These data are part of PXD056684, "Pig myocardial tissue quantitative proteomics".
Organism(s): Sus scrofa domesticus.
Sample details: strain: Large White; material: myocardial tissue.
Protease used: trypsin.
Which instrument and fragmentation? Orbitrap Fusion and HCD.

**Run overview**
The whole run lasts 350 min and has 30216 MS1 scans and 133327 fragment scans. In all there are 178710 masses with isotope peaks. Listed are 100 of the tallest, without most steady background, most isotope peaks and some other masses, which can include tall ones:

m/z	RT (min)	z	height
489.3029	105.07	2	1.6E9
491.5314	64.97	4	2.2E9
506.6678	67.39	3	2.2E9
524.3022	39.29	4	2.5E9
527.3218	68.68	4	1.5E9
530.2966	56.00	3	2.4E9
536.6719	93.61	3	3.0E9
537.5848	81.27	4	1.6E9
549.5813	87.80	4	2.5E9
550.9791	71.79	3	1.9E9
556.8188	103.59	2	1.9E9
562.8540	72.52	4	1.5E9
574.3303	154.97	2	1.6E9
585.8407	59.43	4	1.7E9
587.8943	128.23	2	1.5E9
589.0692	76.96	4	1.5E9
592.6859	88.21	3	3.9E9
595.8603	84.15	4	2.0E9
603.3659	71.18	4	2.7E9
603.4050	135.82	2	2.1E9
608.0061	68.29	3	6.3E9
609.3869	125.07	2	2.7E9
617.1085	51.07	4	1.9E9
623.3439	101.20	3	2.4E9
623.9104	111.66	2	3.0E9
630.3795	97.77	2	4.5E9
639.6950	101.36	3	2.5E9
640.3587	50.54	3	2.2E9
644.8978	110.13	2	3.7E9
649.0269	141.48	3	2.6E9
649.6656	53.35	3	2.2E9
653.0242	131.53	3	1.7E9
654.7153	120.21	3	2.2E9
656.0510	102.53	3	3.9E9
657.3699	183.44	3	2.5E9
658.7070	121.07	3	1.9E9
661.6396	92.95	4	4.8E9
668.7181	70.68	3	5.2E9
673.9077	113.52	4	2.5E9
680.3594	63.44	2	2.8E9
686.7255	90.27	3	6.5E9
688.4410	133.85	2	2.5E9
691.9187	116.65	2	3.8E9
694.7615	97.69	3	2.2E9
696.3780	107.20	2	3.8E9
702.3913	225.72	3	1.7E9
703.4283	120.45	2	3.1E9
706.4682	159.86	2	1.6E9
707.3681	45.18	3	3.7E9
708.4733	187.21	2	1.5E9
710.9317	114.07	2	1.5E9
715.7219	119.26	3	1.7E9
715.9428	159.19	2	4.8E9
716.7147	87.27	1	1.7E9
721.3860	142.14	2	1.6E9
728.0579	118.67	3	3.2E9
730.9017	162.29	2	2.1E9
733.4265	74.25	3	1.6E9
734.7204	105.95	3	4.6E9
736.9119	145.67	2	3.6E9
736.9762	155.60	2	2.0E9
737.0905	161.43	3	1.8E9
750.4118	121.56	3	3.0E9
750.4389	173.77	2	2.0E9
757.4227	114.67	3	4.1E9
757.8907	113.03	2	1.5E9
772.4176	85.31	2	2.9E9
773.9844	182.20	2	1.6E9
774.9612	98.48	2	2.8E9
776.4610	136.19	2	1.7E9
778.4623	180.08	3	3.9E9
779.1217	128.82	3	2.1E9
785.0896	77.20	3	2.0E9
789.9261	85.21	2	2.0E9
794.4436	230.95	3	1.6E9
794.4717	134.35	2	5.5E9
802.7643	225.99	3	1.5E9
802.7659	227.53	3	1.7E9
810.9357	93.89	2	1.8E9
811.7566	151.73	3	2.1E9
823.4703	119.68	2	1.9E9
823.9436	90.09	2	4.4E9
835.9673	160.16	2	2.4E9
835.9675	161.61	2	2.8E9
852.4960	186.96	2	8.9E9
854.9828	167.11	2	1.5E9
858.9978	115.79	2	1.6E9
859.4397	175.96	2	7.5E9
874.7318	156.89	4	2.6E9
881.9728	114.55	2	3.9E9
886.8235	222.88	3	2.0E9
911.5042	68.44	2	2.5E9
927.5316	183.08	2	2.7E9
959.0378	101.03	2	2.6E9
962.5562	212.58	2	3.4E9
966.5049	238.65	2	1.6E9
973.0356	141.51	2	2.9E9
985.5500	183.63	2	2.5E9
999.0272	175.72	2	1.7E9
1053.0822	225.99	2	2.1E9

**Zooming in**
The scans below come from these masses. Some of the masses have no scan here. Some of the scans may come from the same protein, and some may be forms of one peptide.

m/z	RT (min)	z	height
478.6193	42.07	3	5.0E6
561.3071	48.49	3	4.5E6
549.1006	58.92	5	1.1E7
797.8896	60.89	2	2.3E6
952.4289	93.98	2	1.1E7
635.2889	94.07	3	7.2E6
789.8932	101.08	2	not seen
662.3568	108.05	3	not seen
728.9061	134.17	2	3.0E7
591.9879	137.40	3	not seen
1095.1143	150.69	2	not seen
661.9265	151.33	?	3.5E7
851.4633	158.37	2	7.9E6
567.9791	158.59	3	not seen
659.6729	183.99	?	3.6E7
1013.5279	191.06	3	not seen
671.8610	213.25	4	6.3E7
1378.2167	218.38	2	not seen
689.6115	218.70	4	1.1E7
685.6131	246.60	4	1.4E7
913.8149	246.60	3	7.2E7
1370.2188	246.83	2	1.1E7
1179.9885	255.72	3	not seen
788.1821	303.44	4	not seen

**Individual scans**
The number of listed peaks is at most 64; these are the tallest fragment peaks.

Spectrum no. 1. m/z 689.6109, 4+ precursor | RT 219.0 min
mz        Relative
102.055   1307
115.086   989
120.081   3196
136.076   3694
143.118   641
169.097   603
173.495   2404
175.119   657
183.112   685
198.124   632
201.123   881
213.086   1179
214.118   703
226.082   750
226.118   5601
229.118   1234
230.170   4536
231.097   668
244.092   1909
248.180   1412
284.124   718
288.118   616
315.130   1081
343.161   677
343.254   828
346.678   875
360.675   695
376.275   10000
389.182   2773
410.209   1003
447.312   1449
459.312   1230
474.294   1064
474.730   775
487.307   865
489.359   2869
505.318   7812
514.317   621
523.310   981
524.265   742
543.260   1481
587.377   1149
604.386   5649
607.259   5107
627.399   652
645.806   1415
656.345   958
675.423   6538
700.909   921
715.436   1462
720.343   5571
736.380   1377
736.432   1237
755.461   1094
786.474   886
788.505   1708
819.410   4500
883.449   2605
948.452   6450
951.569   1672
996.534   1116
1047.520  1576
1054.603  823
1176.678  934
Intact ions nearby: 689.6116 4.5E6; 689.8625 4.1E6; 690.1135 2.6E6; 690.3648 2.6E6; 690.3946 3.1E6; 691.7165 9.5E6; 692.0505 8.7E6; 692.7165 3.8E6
Ions assigned: [(376.275, "y1"), (505.318, "y2"), (604.386, "y3"), (675.423, "y4"), (788.505, "y5"), (951.569, "y6"), (1176.678, "y8"), (607.259, "b3"), (720.343, "b4"), (819.410, "b5"), (948.452, "b6"), (1047.520, "b7"), (487.307, "y2-H2O"), (543.260, "b3-CH4SO"), (656.345, "b4-CH4SO"), (169.097, "int AP"), (198.124, "int PQ-CO"), (201.123, "int DL-CO"), (214.118, "int VN"), (226.082, "int NE-H2O"), (226.118, "int PQ"), (229.118, "int DL"), (244.092, "int NE"), (315.130, "int NEA"), (343.161, "int EVN"), (389.182, "int PQY"), (102.055, "immonium E"), (120.081, "immonium F"), (136.076, "immonium Y"), (230.170, "cleaved tag")]
Proposed sequence: [TMT6plex]-DM[Oxidation]DLVEVNEAFAPQYLAVEK[TMT6plex]
Match confidence: 0.99

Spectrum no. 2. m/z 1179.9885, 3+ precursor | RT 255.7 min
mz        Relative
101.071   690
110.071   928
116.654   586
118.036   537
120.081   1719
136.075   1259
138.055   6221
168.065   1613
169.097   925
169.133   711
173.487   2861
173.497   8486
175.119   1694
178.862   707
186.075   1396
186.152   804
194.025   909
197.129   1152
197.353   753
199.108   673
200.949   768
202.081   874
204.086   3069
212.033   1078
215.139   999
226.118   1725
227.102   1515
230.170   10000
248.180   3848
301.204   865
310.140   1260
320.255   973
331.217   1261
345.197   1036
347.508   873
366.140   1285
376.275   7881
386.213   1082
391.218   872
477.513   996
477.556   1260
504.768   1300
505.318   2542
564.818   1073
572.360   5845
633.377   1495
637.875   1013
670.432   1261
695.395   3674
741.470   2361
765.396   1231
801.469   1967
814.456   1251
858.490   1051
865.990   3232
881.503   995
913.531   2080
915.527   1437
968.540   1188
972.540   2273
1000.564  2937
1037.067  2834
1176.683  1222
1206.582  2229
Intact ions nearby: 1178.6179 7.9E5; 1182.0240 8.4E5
Relative to scan 1, this peptide measures about 782.53 Da heavier. Shared peaks include that scan's y1, y2 and y8.
Ions assigned: [(376.275, "y1"), (505.318, "y2"), (1176.683, "y8"), (301.204, "b1"), (572.360, "b7++"), (637.875, "b8++"), (695.395, "b9++"), (801.469, "b11++"), (865.990, "b12++"), (915.527, "b13++"), (972.540, "b14++"), (1037.067, "b15++"), (101.071, "immonium Q"), (120.081, "immonium F"), (136.075, "immonium Y"), (230.170, "cleaved tag")]
Proposed sequence: [TMT6plex]-AGLSLK[TMT6plex]DMDLVEVNEAFAPQYLAVEK[TMT6plex]
Match confidence: 0.90

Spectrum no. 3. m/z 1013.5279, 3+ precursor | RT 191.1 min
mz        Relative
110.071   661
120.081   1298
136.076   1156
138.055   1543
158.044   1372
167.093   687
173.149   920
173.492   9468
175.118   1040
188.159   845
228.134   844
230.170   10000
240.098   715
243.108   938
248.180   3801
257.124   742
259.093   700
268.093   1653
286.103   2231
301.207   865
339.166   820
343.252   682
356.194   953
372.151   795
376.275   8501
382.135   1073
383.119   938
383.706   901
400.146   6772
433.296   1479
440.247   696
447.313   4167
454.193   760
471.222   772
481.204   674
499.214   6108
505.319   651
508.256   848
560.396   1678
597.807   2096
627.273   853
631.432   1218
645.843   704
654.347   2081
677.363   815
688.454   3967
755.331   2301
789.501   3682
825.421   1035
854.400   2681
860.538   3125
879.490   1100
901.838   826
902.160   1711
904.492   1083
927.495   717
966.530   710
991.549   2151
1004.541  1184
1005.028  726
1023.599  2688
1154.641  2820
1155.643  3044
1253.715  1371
Ions assigned: nothing assigned
Proposed sequence: no confident match

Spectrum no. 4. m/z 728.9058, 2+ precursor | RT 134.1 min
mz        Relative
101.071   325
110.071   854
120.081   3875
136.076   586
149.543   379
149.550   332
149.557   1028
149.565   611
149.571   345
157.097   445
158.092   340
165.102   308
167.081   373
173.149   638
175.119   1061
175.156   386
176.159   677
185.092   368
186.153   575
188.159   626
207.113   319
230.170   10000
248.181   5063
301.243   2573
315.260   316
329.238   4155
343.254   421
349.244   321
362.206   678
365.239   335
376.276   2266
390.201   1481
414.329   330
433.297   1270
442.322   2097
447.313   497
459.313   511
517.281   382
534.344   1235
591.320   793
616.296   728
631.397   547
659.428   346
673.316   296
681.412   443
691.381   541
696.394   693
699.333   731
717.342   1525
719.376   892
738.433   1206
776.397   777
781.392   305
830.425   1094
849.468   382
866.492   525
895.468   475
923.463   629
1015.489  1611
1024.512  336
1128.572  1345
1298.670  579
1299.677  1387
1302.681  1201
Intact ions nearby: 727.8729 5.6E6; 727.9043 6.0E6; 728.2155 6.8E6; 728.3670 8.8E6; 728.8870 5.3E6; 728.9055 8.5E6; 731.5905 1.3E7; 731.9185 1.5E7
Ions assigned: [(376.276, "y1"), (433.297, "y2"), (1015.489, "y7"), (1128.572, "y8"), (329.238, "b1"), (442.322, "b2"), (1024.512, "b7"), (301.243, "a1"), (414.329, "a2"), (120.081, "immonium F"), (230.170, "cleaved tag")]
Proposed sequence: [TMT6plex]-VIGAM[Oxidation]C[Carbamidomethyl]FGK[TMT6plex]
Match confidence: 0.98

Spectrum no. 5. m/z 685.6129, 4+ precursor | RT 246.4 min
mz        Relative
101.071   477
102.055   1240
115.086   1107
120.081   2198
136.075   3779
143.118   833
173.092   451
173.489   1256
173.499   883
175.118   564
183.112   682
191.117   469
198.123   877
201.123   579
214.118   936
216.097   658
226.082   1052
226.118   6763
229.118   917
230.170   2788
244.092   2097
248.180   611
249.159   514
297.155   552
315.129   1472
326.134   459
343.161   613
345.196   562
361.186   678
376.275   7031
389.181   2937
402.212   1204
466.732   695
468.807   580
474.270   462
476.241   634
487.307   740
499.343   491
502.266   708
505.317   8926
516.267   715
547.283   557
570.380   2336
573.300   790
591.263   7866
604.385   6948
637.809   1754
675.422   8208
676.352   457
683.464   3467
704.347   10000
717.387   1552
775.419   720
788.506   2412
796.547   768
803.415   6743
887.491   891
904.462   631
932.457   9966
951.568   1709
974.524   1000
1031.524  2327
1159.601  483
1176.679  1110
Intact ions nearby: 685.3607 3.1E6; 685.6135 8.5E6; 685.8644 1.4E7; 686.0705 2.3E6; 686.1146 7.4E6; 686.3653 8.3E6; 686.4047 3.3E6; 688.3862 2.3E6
Relative to scan 1, this peptide measures about 15.99 Da lighter. Recurring here: that scan's y1, y2, y3, y4, y5, y6 and y8. Shifted by that mass: that scan's b3 to 591.263, b4 to 704.347, b5 to 803.415, b6 to 932.457, b7 to 1031.524.
Ions assigned: [(376.275, "y1"), (505.317, "y2"), (604.385, "y3"), (675.422, "y4"), (788.506, "y5"), (951.568, "y6"), (1176.679, "y8"), (345.196, "b1"), (476.241, "b2"), (591.263, "b3"), (704.347, "b4"), (803.415, "b5"), (932.457, "b6"), (1031.524, "b7"), (487.307, "y2-H2O"), (676.352, "a4"), (775.419, "a5"), (904.462, "a6"), (198.123, "int PQ-CO"), (201.123, "int DL-CO"), (214.118, "int VN"), (216.097, "int NE-CO"), (226.082, "int NE-H2O"), (226.118, "int PQ"), (229.118, "int DL"), (244.092, "int NE"), (297.155, "int APQ"), (315.129, "int NEA"), (343.161, "int EVN"), (389.181, "int PQY"), (502.266, "int PQYL"), (573.300, "int PQYLA"), (101.071, "immonium Q"), (102.055, "immonium E"), (120.081, "immonium F"), (136.075, "immonium Y"), (230.170, "cleaved tag")]
Proposed sequence: [TMT6plex]-DMDLVEVNEAFAPQYLAVEK[TMT6plex]
Match confidence: 0.99

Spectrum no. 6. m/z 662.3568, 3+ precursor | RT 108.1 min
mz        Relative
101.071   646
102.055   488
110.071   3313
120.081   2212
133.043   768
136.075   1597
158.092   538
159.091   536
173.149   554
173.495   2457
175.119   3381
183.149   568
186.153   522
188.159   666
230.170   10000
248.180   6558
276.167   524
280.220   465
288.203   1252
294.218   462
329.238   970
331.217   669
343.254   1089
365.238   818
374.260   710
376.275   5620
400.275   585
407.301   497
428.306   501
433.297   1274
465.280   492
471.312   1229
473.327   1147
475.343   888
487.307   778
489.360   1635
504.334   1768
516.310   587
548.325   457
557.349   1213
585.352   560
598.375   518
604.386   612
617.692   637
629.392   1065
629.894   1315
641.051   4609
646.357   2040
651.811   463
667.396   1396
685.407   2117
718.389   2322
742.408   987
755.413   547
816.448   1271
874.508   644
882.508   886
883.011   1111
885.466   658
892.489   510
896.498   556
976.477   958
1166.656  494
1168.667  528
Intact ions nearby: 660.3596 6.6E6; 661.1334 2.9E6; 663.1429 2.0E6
Ions assigned: [(376.275, "y1"), (504.334, "y2"), (667.396, "y3"), (896.498, "y5"), (329.238, "b1"), (428.306, "b2"), (557.349, "b3"), (685.407, "b4"), (816.448, "b5"), (976.477, "b6"), (487.307, "y2-NH3"), (101.071, "immonium Q"), (102.055, "immonium E"), (133.043, "immonium C(cam)"), (136.075, "immonium Y"), (230.170, "cleaved tag")]
Proposed sequence: [TMT6plex]-VVEQMC[Carbamidomethyl]ITQYQK[TMT6plex]
Match confidence: 0.99

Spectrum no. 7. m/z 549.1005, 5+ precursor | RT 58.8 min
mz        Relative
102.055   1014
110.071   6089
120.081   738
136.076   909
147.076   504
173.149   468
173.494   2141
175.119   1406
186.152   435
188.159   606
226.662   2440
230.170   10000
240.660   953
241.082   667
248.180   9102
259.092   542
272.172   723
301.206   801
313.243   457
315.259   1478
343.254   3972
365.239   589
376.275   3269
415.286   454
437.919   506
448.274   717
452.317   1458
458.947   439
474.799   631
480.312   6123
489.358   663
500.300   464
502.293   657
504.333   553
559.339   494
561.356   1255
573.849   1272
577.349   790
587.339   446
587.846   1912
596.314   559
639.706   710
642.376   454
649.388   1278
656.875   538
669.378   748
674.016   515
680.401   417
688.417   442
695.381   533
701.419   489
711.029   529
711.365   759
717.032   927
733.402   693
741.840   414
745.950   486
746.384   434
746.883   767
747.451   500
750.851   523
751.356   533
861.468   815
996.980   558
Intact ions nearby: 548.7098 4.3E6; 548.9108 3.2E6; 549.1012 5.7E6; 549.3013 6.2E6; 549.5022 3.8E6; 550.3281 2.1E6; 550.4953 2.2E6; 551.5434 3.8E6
Ions assigned: [(376.275, "y1"), (489.358, "y2"), (649.388, "y3"), (861.468, "y5"), (458.947, "y7+++"), (674.016, "y12+++"), (717.032, "y13+++"), (343.254, "b1"), (480.312, "b2"), (240.660, "b2++"), (315.259, "a1"), (452.317, "a2"), (102.055, "immonium E"), (110.071, "immonium H"), (230.170, "cleaved tag")]
Proposed sequence: [TMT6plex]-LHIEEEEEERK[TMT6plex]PDC[Carbamidomethyl]LK[TMT6plex]
Match confidence: 0.99

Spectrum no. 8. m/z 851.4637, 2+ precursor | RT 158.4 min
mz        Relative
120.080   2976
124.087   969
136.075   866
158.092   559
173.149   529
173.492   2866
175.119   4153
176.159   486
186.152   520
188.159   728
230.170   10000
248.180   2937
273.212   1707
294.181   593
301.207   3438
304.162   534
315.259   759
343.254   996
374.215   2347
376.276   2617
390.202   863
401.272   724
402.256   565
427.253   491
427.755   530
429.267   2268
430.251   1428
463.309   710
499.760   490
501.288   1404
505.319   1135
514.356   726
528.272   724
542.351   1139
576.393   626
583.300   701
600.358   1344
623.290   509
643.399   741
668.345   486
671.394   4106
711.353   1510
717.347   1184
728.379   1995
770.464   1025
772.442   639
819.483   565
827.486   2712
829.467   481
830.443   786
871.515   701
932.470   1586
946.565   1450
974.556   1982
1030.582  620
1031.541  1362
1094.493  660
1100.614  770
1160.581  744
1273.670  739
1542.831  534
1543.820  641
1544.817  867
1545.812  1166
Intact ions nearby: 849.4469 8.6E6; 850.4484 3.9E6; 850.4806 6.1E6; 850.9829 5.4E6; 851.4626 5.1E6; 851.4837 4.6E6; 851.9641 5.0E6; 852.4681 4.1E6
Ions assigned: [(175.119, "y1"), (304.162, "y2"), (728.379, "y6"), (932.470, "y8"), (1031.541, "y9"), (1160.581, "y10"), (1273.670, "y11"), (301.207, "b1"), (429.267, "b2"), (542.351, "b3"), (671.394, "b4"), (770.464, "b5"), (827.486, "b6"), (974.556, "b7"), (158.092, "y1-NH3"), (711.353, "y6-NH3"), (273.212, "a1"), (401.272, "a2"), (514.356, "a3"), (643.399, "a4"), (946.565, "a7"), (294.181, "int PPV"), (120.080, "immonium F"), (230.170, "cleaved tag")]
Proposed sequence: [TMT6plex]-AQLEVGFPPVMER
Match confidence: 0.99

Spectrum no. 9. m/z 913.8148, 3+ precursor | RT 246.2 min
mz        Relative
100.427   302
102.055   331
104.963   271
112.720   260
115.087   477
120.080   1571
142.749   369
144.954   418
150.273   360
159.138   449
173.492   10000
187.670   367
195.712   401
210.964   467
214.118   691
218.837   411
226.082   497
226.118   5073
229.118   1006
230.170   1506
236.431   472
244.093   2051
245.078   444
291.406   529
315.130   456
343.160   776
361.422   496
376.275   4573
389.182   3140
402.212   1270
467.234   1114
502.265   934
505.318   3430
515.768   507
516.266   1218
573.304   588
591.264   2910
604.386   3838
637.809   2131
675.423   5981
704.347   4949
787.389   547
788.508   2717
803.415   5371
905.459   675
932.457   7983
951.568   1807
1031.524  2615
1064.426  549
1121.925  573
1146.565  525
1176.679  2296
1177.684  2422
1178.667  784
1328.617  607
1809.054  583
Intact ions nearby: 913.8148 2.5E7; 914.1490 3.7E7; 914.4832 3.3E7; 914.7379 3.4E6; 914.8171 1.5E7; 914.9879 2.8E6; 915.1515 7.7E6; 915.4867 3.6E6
The same neutral mass as scan 5, in a different charge state and at about the same time. Recurring here: scan 5's b7, y1, y2, y3, y4, y5, y6 and y8.
Ions assigned: [(376.275, "y1"), (505.318, "y2"), (604.386, "y3"), (675.423, "y4"), (788.508, "y5"), (951.568, "y6"), (1176.679, "y8"), (591.264, "b3"), (704.347, "b4"), (803.415, "b5"), (932.457, "b6"), (1031.524, "b7"), (1328.617, "b10-NH3"), (214.118, "int VN"), (226.082, "int NE-H2O"), (226.118, "int PQ"), (229.118, "int DL"), (244.093, "int NE"), (315.130, "int NEA"), (343.160, "int EVN"), (389.182, "int PQY"), (502.265, "int PQYL"), (573.304, "int PQYLA"), (102.055, "immonium E"), (120.080, "immonium F"), (230.170, "cleaved tag"), (1177.684, "y8 M+1")]
Proposed sequence: [TMT6plex]-DMDLVEVNEAFAPQYLAVEK[TMT6plex]
Match confidence: 0.99

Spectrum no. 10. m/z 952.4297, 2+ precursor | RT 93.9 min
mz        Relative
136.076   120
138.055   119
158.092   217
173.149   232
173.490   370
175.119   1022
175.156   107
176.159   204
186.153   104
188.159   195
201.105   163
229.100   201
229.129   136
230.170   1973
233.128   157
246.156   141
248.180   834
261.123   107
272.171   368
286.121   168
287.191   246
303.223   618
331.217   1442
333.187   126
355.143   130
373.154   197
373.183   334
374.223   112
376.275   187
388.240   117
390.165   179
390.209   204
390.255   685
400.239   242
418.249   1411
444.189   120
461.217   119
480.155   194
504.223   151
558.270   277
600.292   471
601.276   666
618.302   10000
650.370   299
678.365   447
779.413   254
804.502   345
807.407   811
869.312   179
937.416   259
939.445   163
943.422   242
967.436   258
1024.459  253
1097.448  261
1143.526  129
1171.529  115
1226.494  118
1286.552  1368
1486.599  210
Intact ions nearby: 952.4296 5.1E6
Ions assigned: [(175.119, "y1"), (246.156, "y2"), (333.187, "y3"), (390.209, "y4"), (618.302, "y6"), (937.416, "y9"), (1097.448, "y10"), (1226.494, "y11"), (1486.599, "y13"), (331.217, "b1"), (418.249, "b2"), (678.365, "b4"), (807.407, "b5"), (967.436, "b6"), (1024.459, "b7"), (1171.529, "b8"), (1286.552, "b9"), (158.092, "y1-NH3"), (229.129, "y2-NH3"), (373.183, "y4-NH3"), (504.223, "y5-NH3"), (600.292, "y6-H2O"), (601.276, "y6-NH3"), (400.239, "b2-H2O"), (303.223, "a1"), (390.255, "a2"), (650.370, "a4"), (779.413, "a5"), (939.445, "a6"), (1143.526, "a8"), (943.422, "prec-H2O++"), (201.105, "int PM-CO"), (229.100, "int PM"), (233.128, "int PY-CO"), (261.123, "int PY"), (286.121, "int PMG"), (373.154, "int PMGS"), (390.165, "int PYE"), (444.189, "int PMGSA"), (480.155, "int C[Carbamidomethyl]GFD"), (136.076, "immonium Y"), (230.170, "cleaved tag")]
Proposed sequence: [TMT6plex]-TSPYEC[Carbamidomethyl]GFDPMGSAR
Match confidence: 0.99

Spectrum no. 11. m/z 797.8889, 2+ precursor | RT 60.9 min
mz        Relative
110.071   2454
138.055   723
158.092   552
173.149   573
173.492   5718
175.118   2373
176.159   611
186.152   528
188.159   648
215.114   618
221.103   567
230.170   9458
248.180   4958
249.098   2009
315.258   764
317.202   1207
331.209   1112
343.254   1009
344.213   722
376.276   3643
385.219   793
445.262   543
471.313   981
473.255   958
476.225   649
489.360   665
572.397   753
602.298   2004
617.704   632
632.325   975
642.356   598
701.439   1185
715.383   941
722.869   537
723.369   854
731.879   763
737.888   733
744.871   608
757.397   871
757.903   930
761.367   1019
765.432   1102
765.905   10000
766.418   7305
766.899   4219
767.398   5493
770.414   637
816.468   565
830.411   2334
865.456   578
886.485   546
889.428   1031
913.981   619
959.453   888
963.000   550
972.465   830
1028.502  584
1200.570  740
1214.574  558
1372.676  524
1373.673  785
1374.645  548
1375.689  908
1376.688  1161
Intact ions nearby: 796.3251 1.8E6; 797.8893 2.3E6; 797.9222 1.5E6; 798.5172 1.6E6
Ions assigned: [(175.118, "y1"), (331.209, "y3"), (317.202, "b1"), (632.325, "b3"), (761.367, "b4"), (889.428, "b5"), (158.092, "y1-NH3"), (215.114, "y2-NH3"), (642.356, "y6-CH4SO"), (770.414, "y7-CH4SO"), (1028.502, "y9-CH4SO"), (1214.574, "y10-CH4SO"), (972.465, "b6-CH4SO"), (1200.570, "b8-CH4SO"), (230.170, "cleaved tag")]
Proposed sequence: [TMT6plex]-SWEEQM[Oxidation]VEVGR
Match confidence: 0.90
Probably co-isolated: [TMT6plex]-NEEIDEM[Oxidation]IK[TMT6plex] (2+, m/z 797.92): y1 376.276, b2 473.255, y2 489.360, b3 602.298, b4 715.383, b5 830.411, b6 959.453

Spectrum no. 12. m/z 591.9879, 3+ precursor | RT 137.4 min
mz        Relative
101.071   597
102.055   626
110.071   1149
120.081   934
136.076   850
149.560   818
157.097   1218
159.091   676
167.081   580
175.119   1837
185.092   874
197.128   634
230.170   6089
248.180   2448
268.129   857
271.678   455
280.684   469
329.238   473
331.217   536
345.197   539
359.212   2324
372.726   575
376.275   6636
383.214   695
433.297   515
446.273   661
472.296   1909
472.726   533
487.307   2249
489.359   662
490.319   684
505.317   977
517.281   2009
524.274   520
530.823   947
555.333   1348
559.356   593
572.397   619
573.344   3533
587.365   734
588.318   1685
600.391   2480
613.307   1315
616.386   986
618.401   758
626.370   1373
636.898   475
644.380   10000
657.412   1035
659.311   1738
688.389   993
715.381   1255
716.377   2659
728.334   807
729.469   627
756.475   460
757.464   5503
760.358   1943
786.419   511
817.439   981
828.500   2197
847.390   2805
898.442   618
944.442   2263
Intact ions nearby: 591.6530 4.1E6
Ions assigned: [(175.119, "y1"), (446.273, "y4"), (559.356, "y5"), (817.439, "y7"), (715.381, "y13++"), (345.197, "b1"), (517.281, "b3"), (588.318, "b4"), (716.377, "b5"), (101.071, "immonium Q"), (102.055, "immonium E"), (230.170, "cleaved tag")]
Proposed sequence: [TMT6plex]-DTAAQIQEELGTLR
Match confidence: 0.90
Probably co-isolated: [TMT6plex]-VTGLM[Oxidation]EGLDYQFR (3+, m/z 591.97): b3 487.307, b4 600.391, y4 613.307, y5 728.334, y7 898.442

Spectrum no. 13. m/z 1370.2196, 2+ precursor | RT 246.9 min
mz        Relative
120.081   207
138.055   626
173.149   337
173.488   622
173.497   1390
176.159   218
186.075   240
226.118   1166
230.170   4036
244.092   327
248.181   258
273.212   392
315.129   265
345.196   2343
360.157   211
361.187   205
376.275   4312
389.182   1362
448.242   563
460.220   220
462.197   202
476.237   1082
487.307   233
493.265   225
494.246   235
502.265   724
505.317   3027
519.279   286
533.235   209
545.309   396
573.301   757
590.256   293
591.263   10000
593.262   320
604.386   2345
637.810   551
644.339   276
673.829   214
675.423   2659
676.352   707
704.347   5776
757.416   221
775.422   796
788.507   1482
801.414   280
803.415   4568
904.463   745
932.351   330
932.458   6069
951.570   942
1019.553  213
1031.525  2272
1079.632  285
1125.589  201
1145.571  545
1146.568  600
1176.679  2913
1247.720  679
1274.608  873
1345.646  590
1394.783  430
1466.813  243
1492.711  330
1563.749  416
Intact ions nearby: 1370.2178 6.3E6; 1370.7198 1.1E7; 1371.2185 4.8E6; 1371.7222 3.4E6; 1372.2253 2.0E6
The same neutral mass as scan 9, at another charge. Shared peaks include scan 9's b7, y1, y2, y3, y4, y5, y6 and y8.
Ions assigned: [(376.275, "y1"), (505.317, "y2"), (604.386, "y3"), (675.423, "y4"), (788.507, "y5"), (951.570, "y6"), (1079.632, "y7"), (1176.679, "y8"), (1247.720, "y9"), (1394.783, "y10"), (345.196, "b1"), (476.237, "b2"), (591.263, "b3"), (704.347, "b4"), (803.415, "b5"), (932.458, "b6"), (1031.525, "b7"), (1145.571, "b8"), (1274.608, "b9"), (1345.646, "b10"), (1492.711, "b11"), (1563.749, "b12"), (487.307, "y2-H2O"), (448.242, "a2"), (676.352, "a4"), (775.422, "a5"), (904.463, "a6"), (226.118, "int PQ"), (244.092, "int NE"), (315.129, "int NEA"), (360.157, "int MDL"), (389.182, "int PQY"), (460.220, "int APQY"), (462.197, "int NEAF"), (502.265, "int PQYL"), (573.301, "int PQYLA"), (120.081, "immonium F"), (230.170, "cleaved tag"), (1146.568, "b8 M+1")]
Proposed sequence: [TMT6plex]-DMDLVEVNEAFAPQYLAVEK[TMT6plex]
Match confidence: 0.99

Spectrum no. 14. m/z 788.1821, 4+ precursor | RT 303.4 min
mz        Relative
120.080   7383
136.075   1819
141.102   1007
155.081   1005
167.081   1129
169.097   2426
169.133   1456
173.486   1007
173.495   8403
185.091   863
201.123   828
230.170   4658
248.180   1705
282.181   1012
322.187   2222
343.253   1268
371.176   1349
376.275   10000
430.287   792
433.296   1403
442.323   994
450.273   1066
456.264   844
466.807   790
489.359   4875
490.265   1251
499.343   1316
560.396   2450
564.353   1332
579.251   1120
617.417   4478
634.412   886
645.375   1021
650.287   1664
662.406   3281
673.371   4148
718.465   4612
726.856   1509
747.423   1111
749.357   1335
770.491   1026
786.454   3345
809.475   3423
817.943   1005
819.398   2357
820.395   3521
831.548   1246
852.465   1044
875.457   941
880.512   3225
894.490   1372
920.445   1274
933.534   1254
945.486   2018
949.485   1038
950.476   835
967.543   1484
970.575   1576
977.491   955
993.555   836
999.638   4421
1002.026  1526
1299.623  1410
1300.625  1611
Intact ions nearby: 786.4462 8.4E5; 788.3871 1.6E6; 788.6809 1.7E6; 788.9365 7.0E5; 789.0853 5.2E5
Ions assigned: [(376.275, "y1"), (489.359, "y2"), (560.396, "y3"), (617.417, "y4"), (718.465, "y5"), (831.548, "y6"), (999.638, "y8"), (343.253, "b1"), (442.323, "b2"), (499.343, "b3"), (662.406, "b4"), (809.475, "b5"), (880.512, "b6"), (967.543, "b7"), (1299.623, "b10"), (634.412, "a4"), (141.102, "int PA-CO"), (155.081, "int GP"), (167.081, "int PS-H2O"), (169.097, "int PA"), (185.091, "int PS"), (201.123, "int SI"), (282.181, "int PAI"), (120.080, "immonium F"), (136.075, "immonium Y"), (230.170, "cleaved tag"), (1300.625, "b10 M+1")]
Proposed sequence: [TMT6plex]-IVGYFASGC[Carbamidomethyl]DPSIMGIGPVPAITGALK[TMT6plex]
Match confidence: 0.99

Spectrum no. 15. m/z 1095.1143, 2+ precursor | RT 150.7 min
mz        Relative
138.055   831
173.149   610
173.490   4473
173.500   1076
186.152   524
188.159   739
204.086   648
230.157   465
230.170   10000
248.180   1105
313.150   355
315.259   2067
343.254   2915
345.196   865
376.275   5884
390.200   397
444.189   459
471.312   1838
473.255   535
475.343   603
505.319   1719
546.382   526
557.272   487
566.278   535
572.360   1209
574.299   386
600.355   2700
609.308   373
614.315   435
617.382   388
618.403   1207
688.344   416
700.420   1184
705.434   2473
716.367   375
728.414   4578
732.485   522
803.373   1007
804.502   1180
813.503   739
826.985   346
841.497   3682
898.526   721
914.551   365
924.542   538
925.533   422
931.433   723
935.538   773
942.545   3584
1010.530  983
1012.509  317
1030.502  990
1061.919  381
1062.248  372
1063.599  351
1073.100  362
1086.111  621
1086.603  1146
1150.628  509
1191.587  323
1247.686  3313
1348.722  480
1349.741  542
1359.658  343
Ions assigned: [(376.275, "y1"), (505.319, "y2"), (618.403, "y3"), (705.434, "y4"), (804.502, "y5"), (935.538, "y6"), (1063.599, "y7"), (1150.628, "y8"), (1247.686, "y9"), (1348.722, "y10"), (343.254, "b1"), (471.312, "b2"), (600.355, "b3"), (728.414, "b4"), (841.497, "b5"), (942.545, "b6"), (924.542, "b6-H2O"), (315.259, "a1"), (572.360, "a3"), (700.420, "a4"), (813.503, "a5"), (914.551, "a6"), (1086.111, "prec-H2O++"), (1086.603, "prec-NH3++"), (313.150, "int PSQ"), (444.189, "int PSQM"), (230.170, "cleaved tag")]
Proposed sequence: [TMT6plex]-IQEQLTPSQMVSLEK[TMT6plex]
Match confidence: 0.99

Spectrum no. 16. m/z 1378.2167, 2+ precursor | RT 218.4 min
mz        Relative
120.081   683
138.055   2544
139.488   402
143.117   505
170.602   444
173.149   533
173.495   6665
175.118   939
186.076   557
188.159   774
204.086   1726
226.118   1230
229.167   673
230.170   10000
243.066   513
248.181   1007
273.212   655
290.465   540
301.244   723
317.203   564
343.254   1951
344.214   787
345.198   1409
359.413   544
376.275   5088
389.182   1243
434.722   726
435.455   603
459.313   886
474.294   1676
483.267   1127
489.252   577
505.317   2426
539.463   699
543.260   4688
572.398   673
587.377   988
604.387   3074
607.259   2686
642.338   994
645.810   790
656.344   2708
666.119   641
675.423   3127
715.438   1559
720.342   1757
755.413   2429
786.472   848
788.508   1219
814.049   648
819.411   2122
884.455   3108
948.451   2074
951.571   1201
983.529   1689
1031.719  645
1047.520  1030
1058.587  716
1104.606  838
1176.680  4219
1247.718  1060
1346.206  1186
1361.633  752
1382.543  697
Same neutral mass as scan 1, at another charge. The peaks in common include scan 1's b7, y1, y2, y3, y4, y5, y6 and y8.
Ions assigned: [(376.275, "y1"), (505.317, "y2"), (604.387, "y3"), (675.423, "y4"), (788.508, "y5"), (951.571, "y6"), (1176.680, "y8"), (1247.718, "y9"), (345.198, "b1"), (607.259, "b3"), (720.342, "b4"), (819.411, "b5"), (948.451, "b6"), (1047.520, "b7"), (1361.633, "b10"), (543.260, "b3-CH4SO"), (656.344, "b4-CH4SO"), (755.413, "b5-CH4SO"), (884.455, "b6-CH4SO"), (983.529, "b7-CH4SO"), (317.203, "a1"), (389.182, "int PQY"), (120.081, "immonium F"), (230.170, "cleaved tag")]
Proposed sequence: [TMT6plex]-DM[Oxidation]DLVEVNEAFAPQYLAVEK[TMT6plex]
Match confidence: 0.99

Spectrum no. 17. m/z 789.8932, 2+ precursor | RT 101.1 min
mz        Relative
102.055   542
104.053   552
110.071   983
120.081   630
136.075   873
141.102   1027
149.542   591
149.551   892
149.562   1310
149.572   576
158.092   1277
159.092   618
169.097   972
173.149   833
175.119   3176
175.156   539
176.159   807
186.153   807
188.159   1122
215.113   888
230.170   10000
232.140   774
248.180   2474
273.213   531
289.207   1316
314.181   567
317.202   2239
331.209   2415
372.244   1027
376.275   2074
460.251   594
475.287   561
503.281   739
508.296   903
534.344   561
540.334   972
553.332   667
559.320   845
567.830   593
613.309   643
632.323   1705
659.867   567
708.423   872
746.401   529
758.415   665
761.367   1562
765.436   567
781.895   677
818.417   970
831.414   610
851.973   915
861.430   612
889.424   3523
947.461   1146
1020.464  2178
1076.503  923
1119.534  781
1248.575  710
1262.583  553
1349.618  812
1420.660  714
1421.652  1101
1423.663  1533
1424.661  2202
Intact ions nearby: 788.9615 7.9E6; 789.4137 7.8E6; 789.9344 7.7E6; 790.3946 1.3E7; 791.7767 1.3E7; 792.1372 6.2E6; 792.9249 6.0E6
Relative to scan 11, this peptide measures about 15.99 Da lighter. The peaks in common include scan 11's b1, b3, b4, b5, y1 and y3.
Ions assigned: [(175.119, "y1"), (232.140, "y2"), (331.209, "y3"), (460.251, "y4"), (559.320, "y5"), (818.417, "y7"), (947.461, "y8"), (1076.503, "y9"), (1262.583, "y10"), (317.202, "b1"), (503.281, "b2"), (632.323, "b3"), (761.367, "b4"), (889.424, "b5"), (1020.464, "b6"), (1119.534, "b7"), (1248.575, "b8"), (158.092, "y1-NH3"), (215.113, "y2-NH3"), (314.181, "y3-NH3"), (289.207, "a1"), (475.287, "a2"), (861.430, "a5"), (102.055, "immonium E"), (104.053, "immonium M"), (159.092, "immonium W"), (230.170, "cleaved tag")]
Proposed sequence: [TMT6plex]-SWEEQMVEVGR
Match confidence: 0.99

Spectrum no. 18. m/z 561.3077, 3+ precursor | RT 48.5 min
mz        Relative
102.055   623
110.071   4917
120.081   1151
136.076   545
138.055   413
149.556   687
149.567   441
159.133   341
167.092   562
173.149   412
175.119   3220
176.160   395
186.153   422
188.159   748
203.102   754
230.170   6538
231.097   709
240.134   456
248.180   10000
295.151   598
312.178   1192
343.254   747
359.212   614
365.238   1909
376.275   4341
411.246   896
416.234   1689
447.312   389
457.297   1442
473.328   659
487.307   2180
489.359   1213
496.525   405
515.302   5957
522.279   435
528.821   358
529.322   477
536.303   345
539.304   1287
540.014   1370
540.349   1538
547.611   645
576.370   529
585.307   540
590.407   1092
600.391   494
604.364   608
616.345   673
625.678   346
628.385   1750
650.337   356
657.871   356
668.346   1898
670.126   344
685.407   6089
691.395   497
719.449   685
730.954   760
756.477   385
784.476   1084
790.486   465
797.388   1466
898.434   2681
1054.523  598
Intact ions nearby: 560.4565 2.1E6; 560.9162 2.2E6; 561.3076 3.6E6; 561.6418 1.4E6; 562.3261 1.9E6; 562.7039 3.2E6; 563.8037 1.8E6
Ions assigned: [(175.119, "y1"), (312.178, "y2"), (411.246, "y3"), (539.304, "y4"), (668.346, "y5"), (797.388, "y6"), (898.434, "y7"), (1054.523, "y9"), (359.212, "b1"), (416.234, "b2"), (515.302, "b3"), (628.385, "b4"), (685.407, "b5"), (784.476, "b6"), (295.151, "y2-NH3"), (522.279, "y4-NH3"), (650.337, "y5-H2O"), (487.307, "a3"), (600.391, "a4"), (756.477, "a6"), (203.102, "int TE-CO"), (231.097, "int TE"), (102.055, "immonium E"), (110.071, "immonium H"), (230.170, "cleaved tag")]
Proposed sequence: [TMT6plex]-EGVIGVTEEQVHR
Match confidence: 0.99

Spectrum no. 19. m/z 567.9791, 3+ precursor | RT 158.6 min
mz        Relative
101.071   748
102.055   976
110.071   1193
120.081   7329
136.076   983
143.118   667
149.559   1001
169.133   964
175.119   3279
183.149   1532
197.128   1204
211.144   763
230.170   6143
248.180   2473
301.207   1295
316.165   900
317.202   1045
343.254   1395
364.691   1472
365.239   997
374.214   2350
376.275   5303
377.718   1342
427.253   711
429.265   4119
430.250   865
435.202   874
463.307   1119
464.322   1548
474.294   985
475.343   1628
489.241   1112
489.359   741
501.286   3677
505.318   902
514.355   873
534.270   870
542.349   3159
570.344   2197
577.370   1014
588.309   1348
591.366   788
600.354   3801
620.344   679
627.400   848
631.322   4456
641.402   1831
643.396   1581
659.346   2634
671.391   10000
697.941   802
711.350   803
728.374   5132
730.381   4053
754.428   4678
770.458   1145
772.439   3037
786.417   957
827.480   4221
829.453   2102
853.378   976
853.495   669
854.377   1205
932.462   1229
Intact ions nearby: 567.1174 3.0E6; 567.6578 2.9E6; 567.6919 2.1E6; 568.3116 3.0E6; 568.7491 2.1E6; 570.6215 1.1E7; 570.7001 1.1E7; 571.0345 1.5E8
Same neutral mass as scan 8, in a different charge state and at about the same time. Recurring here: that scan's b2, b3, b4, b5, b6, y1, y6 and y8.
Ions assigned: [(175.119, "y1"), (435.202, "y3"), (534.270, "y4"), (631.322, "y5"), (316.165, "y5++"), (728.374, "y6"), (364.691, "y6++"), (932.462, "y8"), (301.207, "b1"), (429.265, "b2"), (542.349, "b3"), (671.391, "b4"), (770.458, "b5"), (827.480, "b6"), (711.350, "y6-NH3"), (514.355, "a3"), (643.396, "a4"), (101.071, "immonium Q"), (102.055, "immonium E"), (120.081, "immonium F"), (230.170, "cleaved tag")]
Proposed sequence: [TMT6plex]-AQLEVGFPPVMER
Match confidence: 0.99

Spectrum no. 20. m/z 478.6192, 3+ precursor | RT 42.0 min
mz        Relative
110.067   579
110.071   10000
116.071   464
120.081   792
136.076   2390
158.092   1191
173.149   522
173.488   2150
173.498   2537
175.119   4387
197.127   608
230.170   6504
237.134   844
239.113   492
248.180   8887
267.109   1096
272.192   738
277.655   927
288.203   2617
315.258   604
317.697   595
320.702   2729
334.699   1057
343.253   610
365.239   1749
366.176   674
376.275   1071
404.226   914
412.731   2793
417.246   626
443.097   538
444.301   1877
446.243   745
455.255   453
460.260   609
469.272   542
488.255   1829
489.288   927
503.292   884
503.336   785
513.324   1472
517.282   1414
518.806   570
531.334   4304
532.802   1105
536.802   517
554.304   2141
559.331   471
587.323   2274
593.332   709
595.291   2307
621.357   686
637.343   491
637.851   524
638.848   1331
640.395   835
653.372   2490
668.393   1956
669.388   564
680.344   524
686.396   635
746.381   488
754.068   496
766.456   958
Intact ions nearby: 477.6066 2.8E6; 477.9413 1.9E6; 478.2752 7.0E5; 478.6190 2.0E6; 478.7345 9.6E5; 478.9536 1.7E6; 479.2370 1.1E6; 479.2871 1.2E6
Ions assigned: [(175.119, "y1"), (288.203, "y2"), (417.246, "y3"), (554.304, "y4"), (277.655, "y4++"), (653.372, "y5"), (766.456, "y6"), (343.253, "b1"), (444.301, "b2"), (531.334, "b3"), (668.393, "b4"), (334.699, "b4++"), (158.092, "y1-NH3"), (513.324, "b3-H2O"), (621.357, "b9-H2O++"), (315.258, "a1"), (503.336, "a3"), (640.395, "a4"), (366.176, "int VHE"), (110.071, "immonium H"), (230.170, "cleaved tag")]
Proposed sequence: [TMT6plex]-ITSHLVHELR
Match confidence: 0.99

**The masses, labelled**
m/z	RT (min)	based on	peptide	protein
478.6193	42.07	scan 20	[TMT6plex]-ITSHLVHELR	ACAA2
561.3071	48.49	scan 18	[TMT6plex]-EGVIGVTEEQVHR	SUN2
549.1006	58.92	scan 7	[TMT6plex]-LHIEEEEEERK[TMT6plex]PDC[Carbamidomethyl]LK[TMT6plex]	Sorbin and SH3 domain-containing protein 2 (A0A8D1X347)
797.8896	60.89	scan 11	[TMT6plex]-SWEEQM[Oxidation]VEVGR	TFAM
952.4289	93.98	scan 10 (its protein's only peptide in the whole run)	[TMT6plex]-TSPYEC[Carbamidomethyl]GFDPMGSAR	MT-ND3 (rests on one peptide)
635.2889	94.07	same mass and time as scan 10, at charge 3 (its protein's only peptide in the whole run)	[TMT6plex]-TSPYEC[Carbamidomethyl]GFDPMGSAR	MT-ND3 (rests on one peptide)
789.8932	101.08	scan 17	[TMT6plex]-SWEEQMVEVGR	TFAM
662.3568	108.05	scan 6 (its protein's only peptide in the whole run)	[TMT6plex]-VVEQMC[Carbamidomethyl]ITQYQK[TMT6plex]	PRNP (rests on one peptide)
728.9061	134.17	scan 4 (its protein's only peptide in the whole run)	[TMT6plex]-VIGAM[Oxidation]C[Carbamidomethyl]FGK[TMT6plex]	CYP1A2 (rests on one peptide)
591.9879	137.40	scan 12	[TMT6plex]-DTAAQIQEELGTLR	SUN2
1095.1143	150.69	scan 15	[TMT6plex]-IQEQLTPSQMVSLEK[TMT6plex]	TFAM
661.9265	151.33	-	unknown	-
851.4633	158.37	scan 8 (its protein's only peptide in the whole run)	[TMT6plex]-AQLEVGFPPVMER	COQ10A (rests on one peptide)
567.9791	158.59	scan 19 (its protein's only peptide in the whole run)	[TMT6plex]-AQLEVGFPPVMER	COQ10A (rests on one peptide)
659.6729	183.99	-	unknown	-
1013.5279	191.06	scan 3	unknown	-
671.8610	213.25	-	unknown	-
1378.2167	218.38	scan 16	[TMT6plex]-DM[Oxidation]DLVEVNEAFAPQYLAVEK[TMT6plex]	ACAA2
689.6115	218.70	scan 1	[TMT6plex]-DM[Oxidation]DLVEVNEAFAPQYLAVEK[TMT6plex]	ACAA2
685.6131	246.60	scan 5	[TMT6plex]-DMDLVEVNEAFAPQYLAVEK[TMT6plex]	ACAA2
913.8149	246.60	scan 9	[TMT6plex]-DMDLVEVNEAFAPQYLAVEK[TMT6plex]	ACAA2
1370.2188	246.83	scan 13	[TMT6plex]-DMDLVEVNEAFAPQYLAVEK[TMT6plex]	ACAA2
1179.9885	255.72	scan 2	[TMT6plex]-AGLSLK[TMT6plex]DMDLVEVNEAFAPQYLAVEK[TMT6plex]	ACAA2
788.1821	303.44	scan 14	[TMT6plex]-IVGYFASGC[Carbamidomethyl]DPSIMGIGPVPAITGALK[TMT6plex]	ACAA2

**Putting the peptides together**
- Scans 1, 2, 5, 9, 13, 14, 16 and 20: 4 peptides of Acetyl-CoA acyltransferase 2 (ACAA2, A0A8D0NUH5). These scans cover residues 279-305, 307-332 and 361-370 of its 398 residues.
- Scans 11, 15 and 17: 2 peptides of Transcription factor A, mitochondrial (TFAM, Q5D144). These scans cover residues 117-131 and 217-227 of its 246 residues.
- Scans 12 and 18: 2 peptides of Sad1 and UNC84 domain containing 2 (SUN2, A0A0B8RT38). These scans cover residues 363-376 and 531-543 of its 730 residues.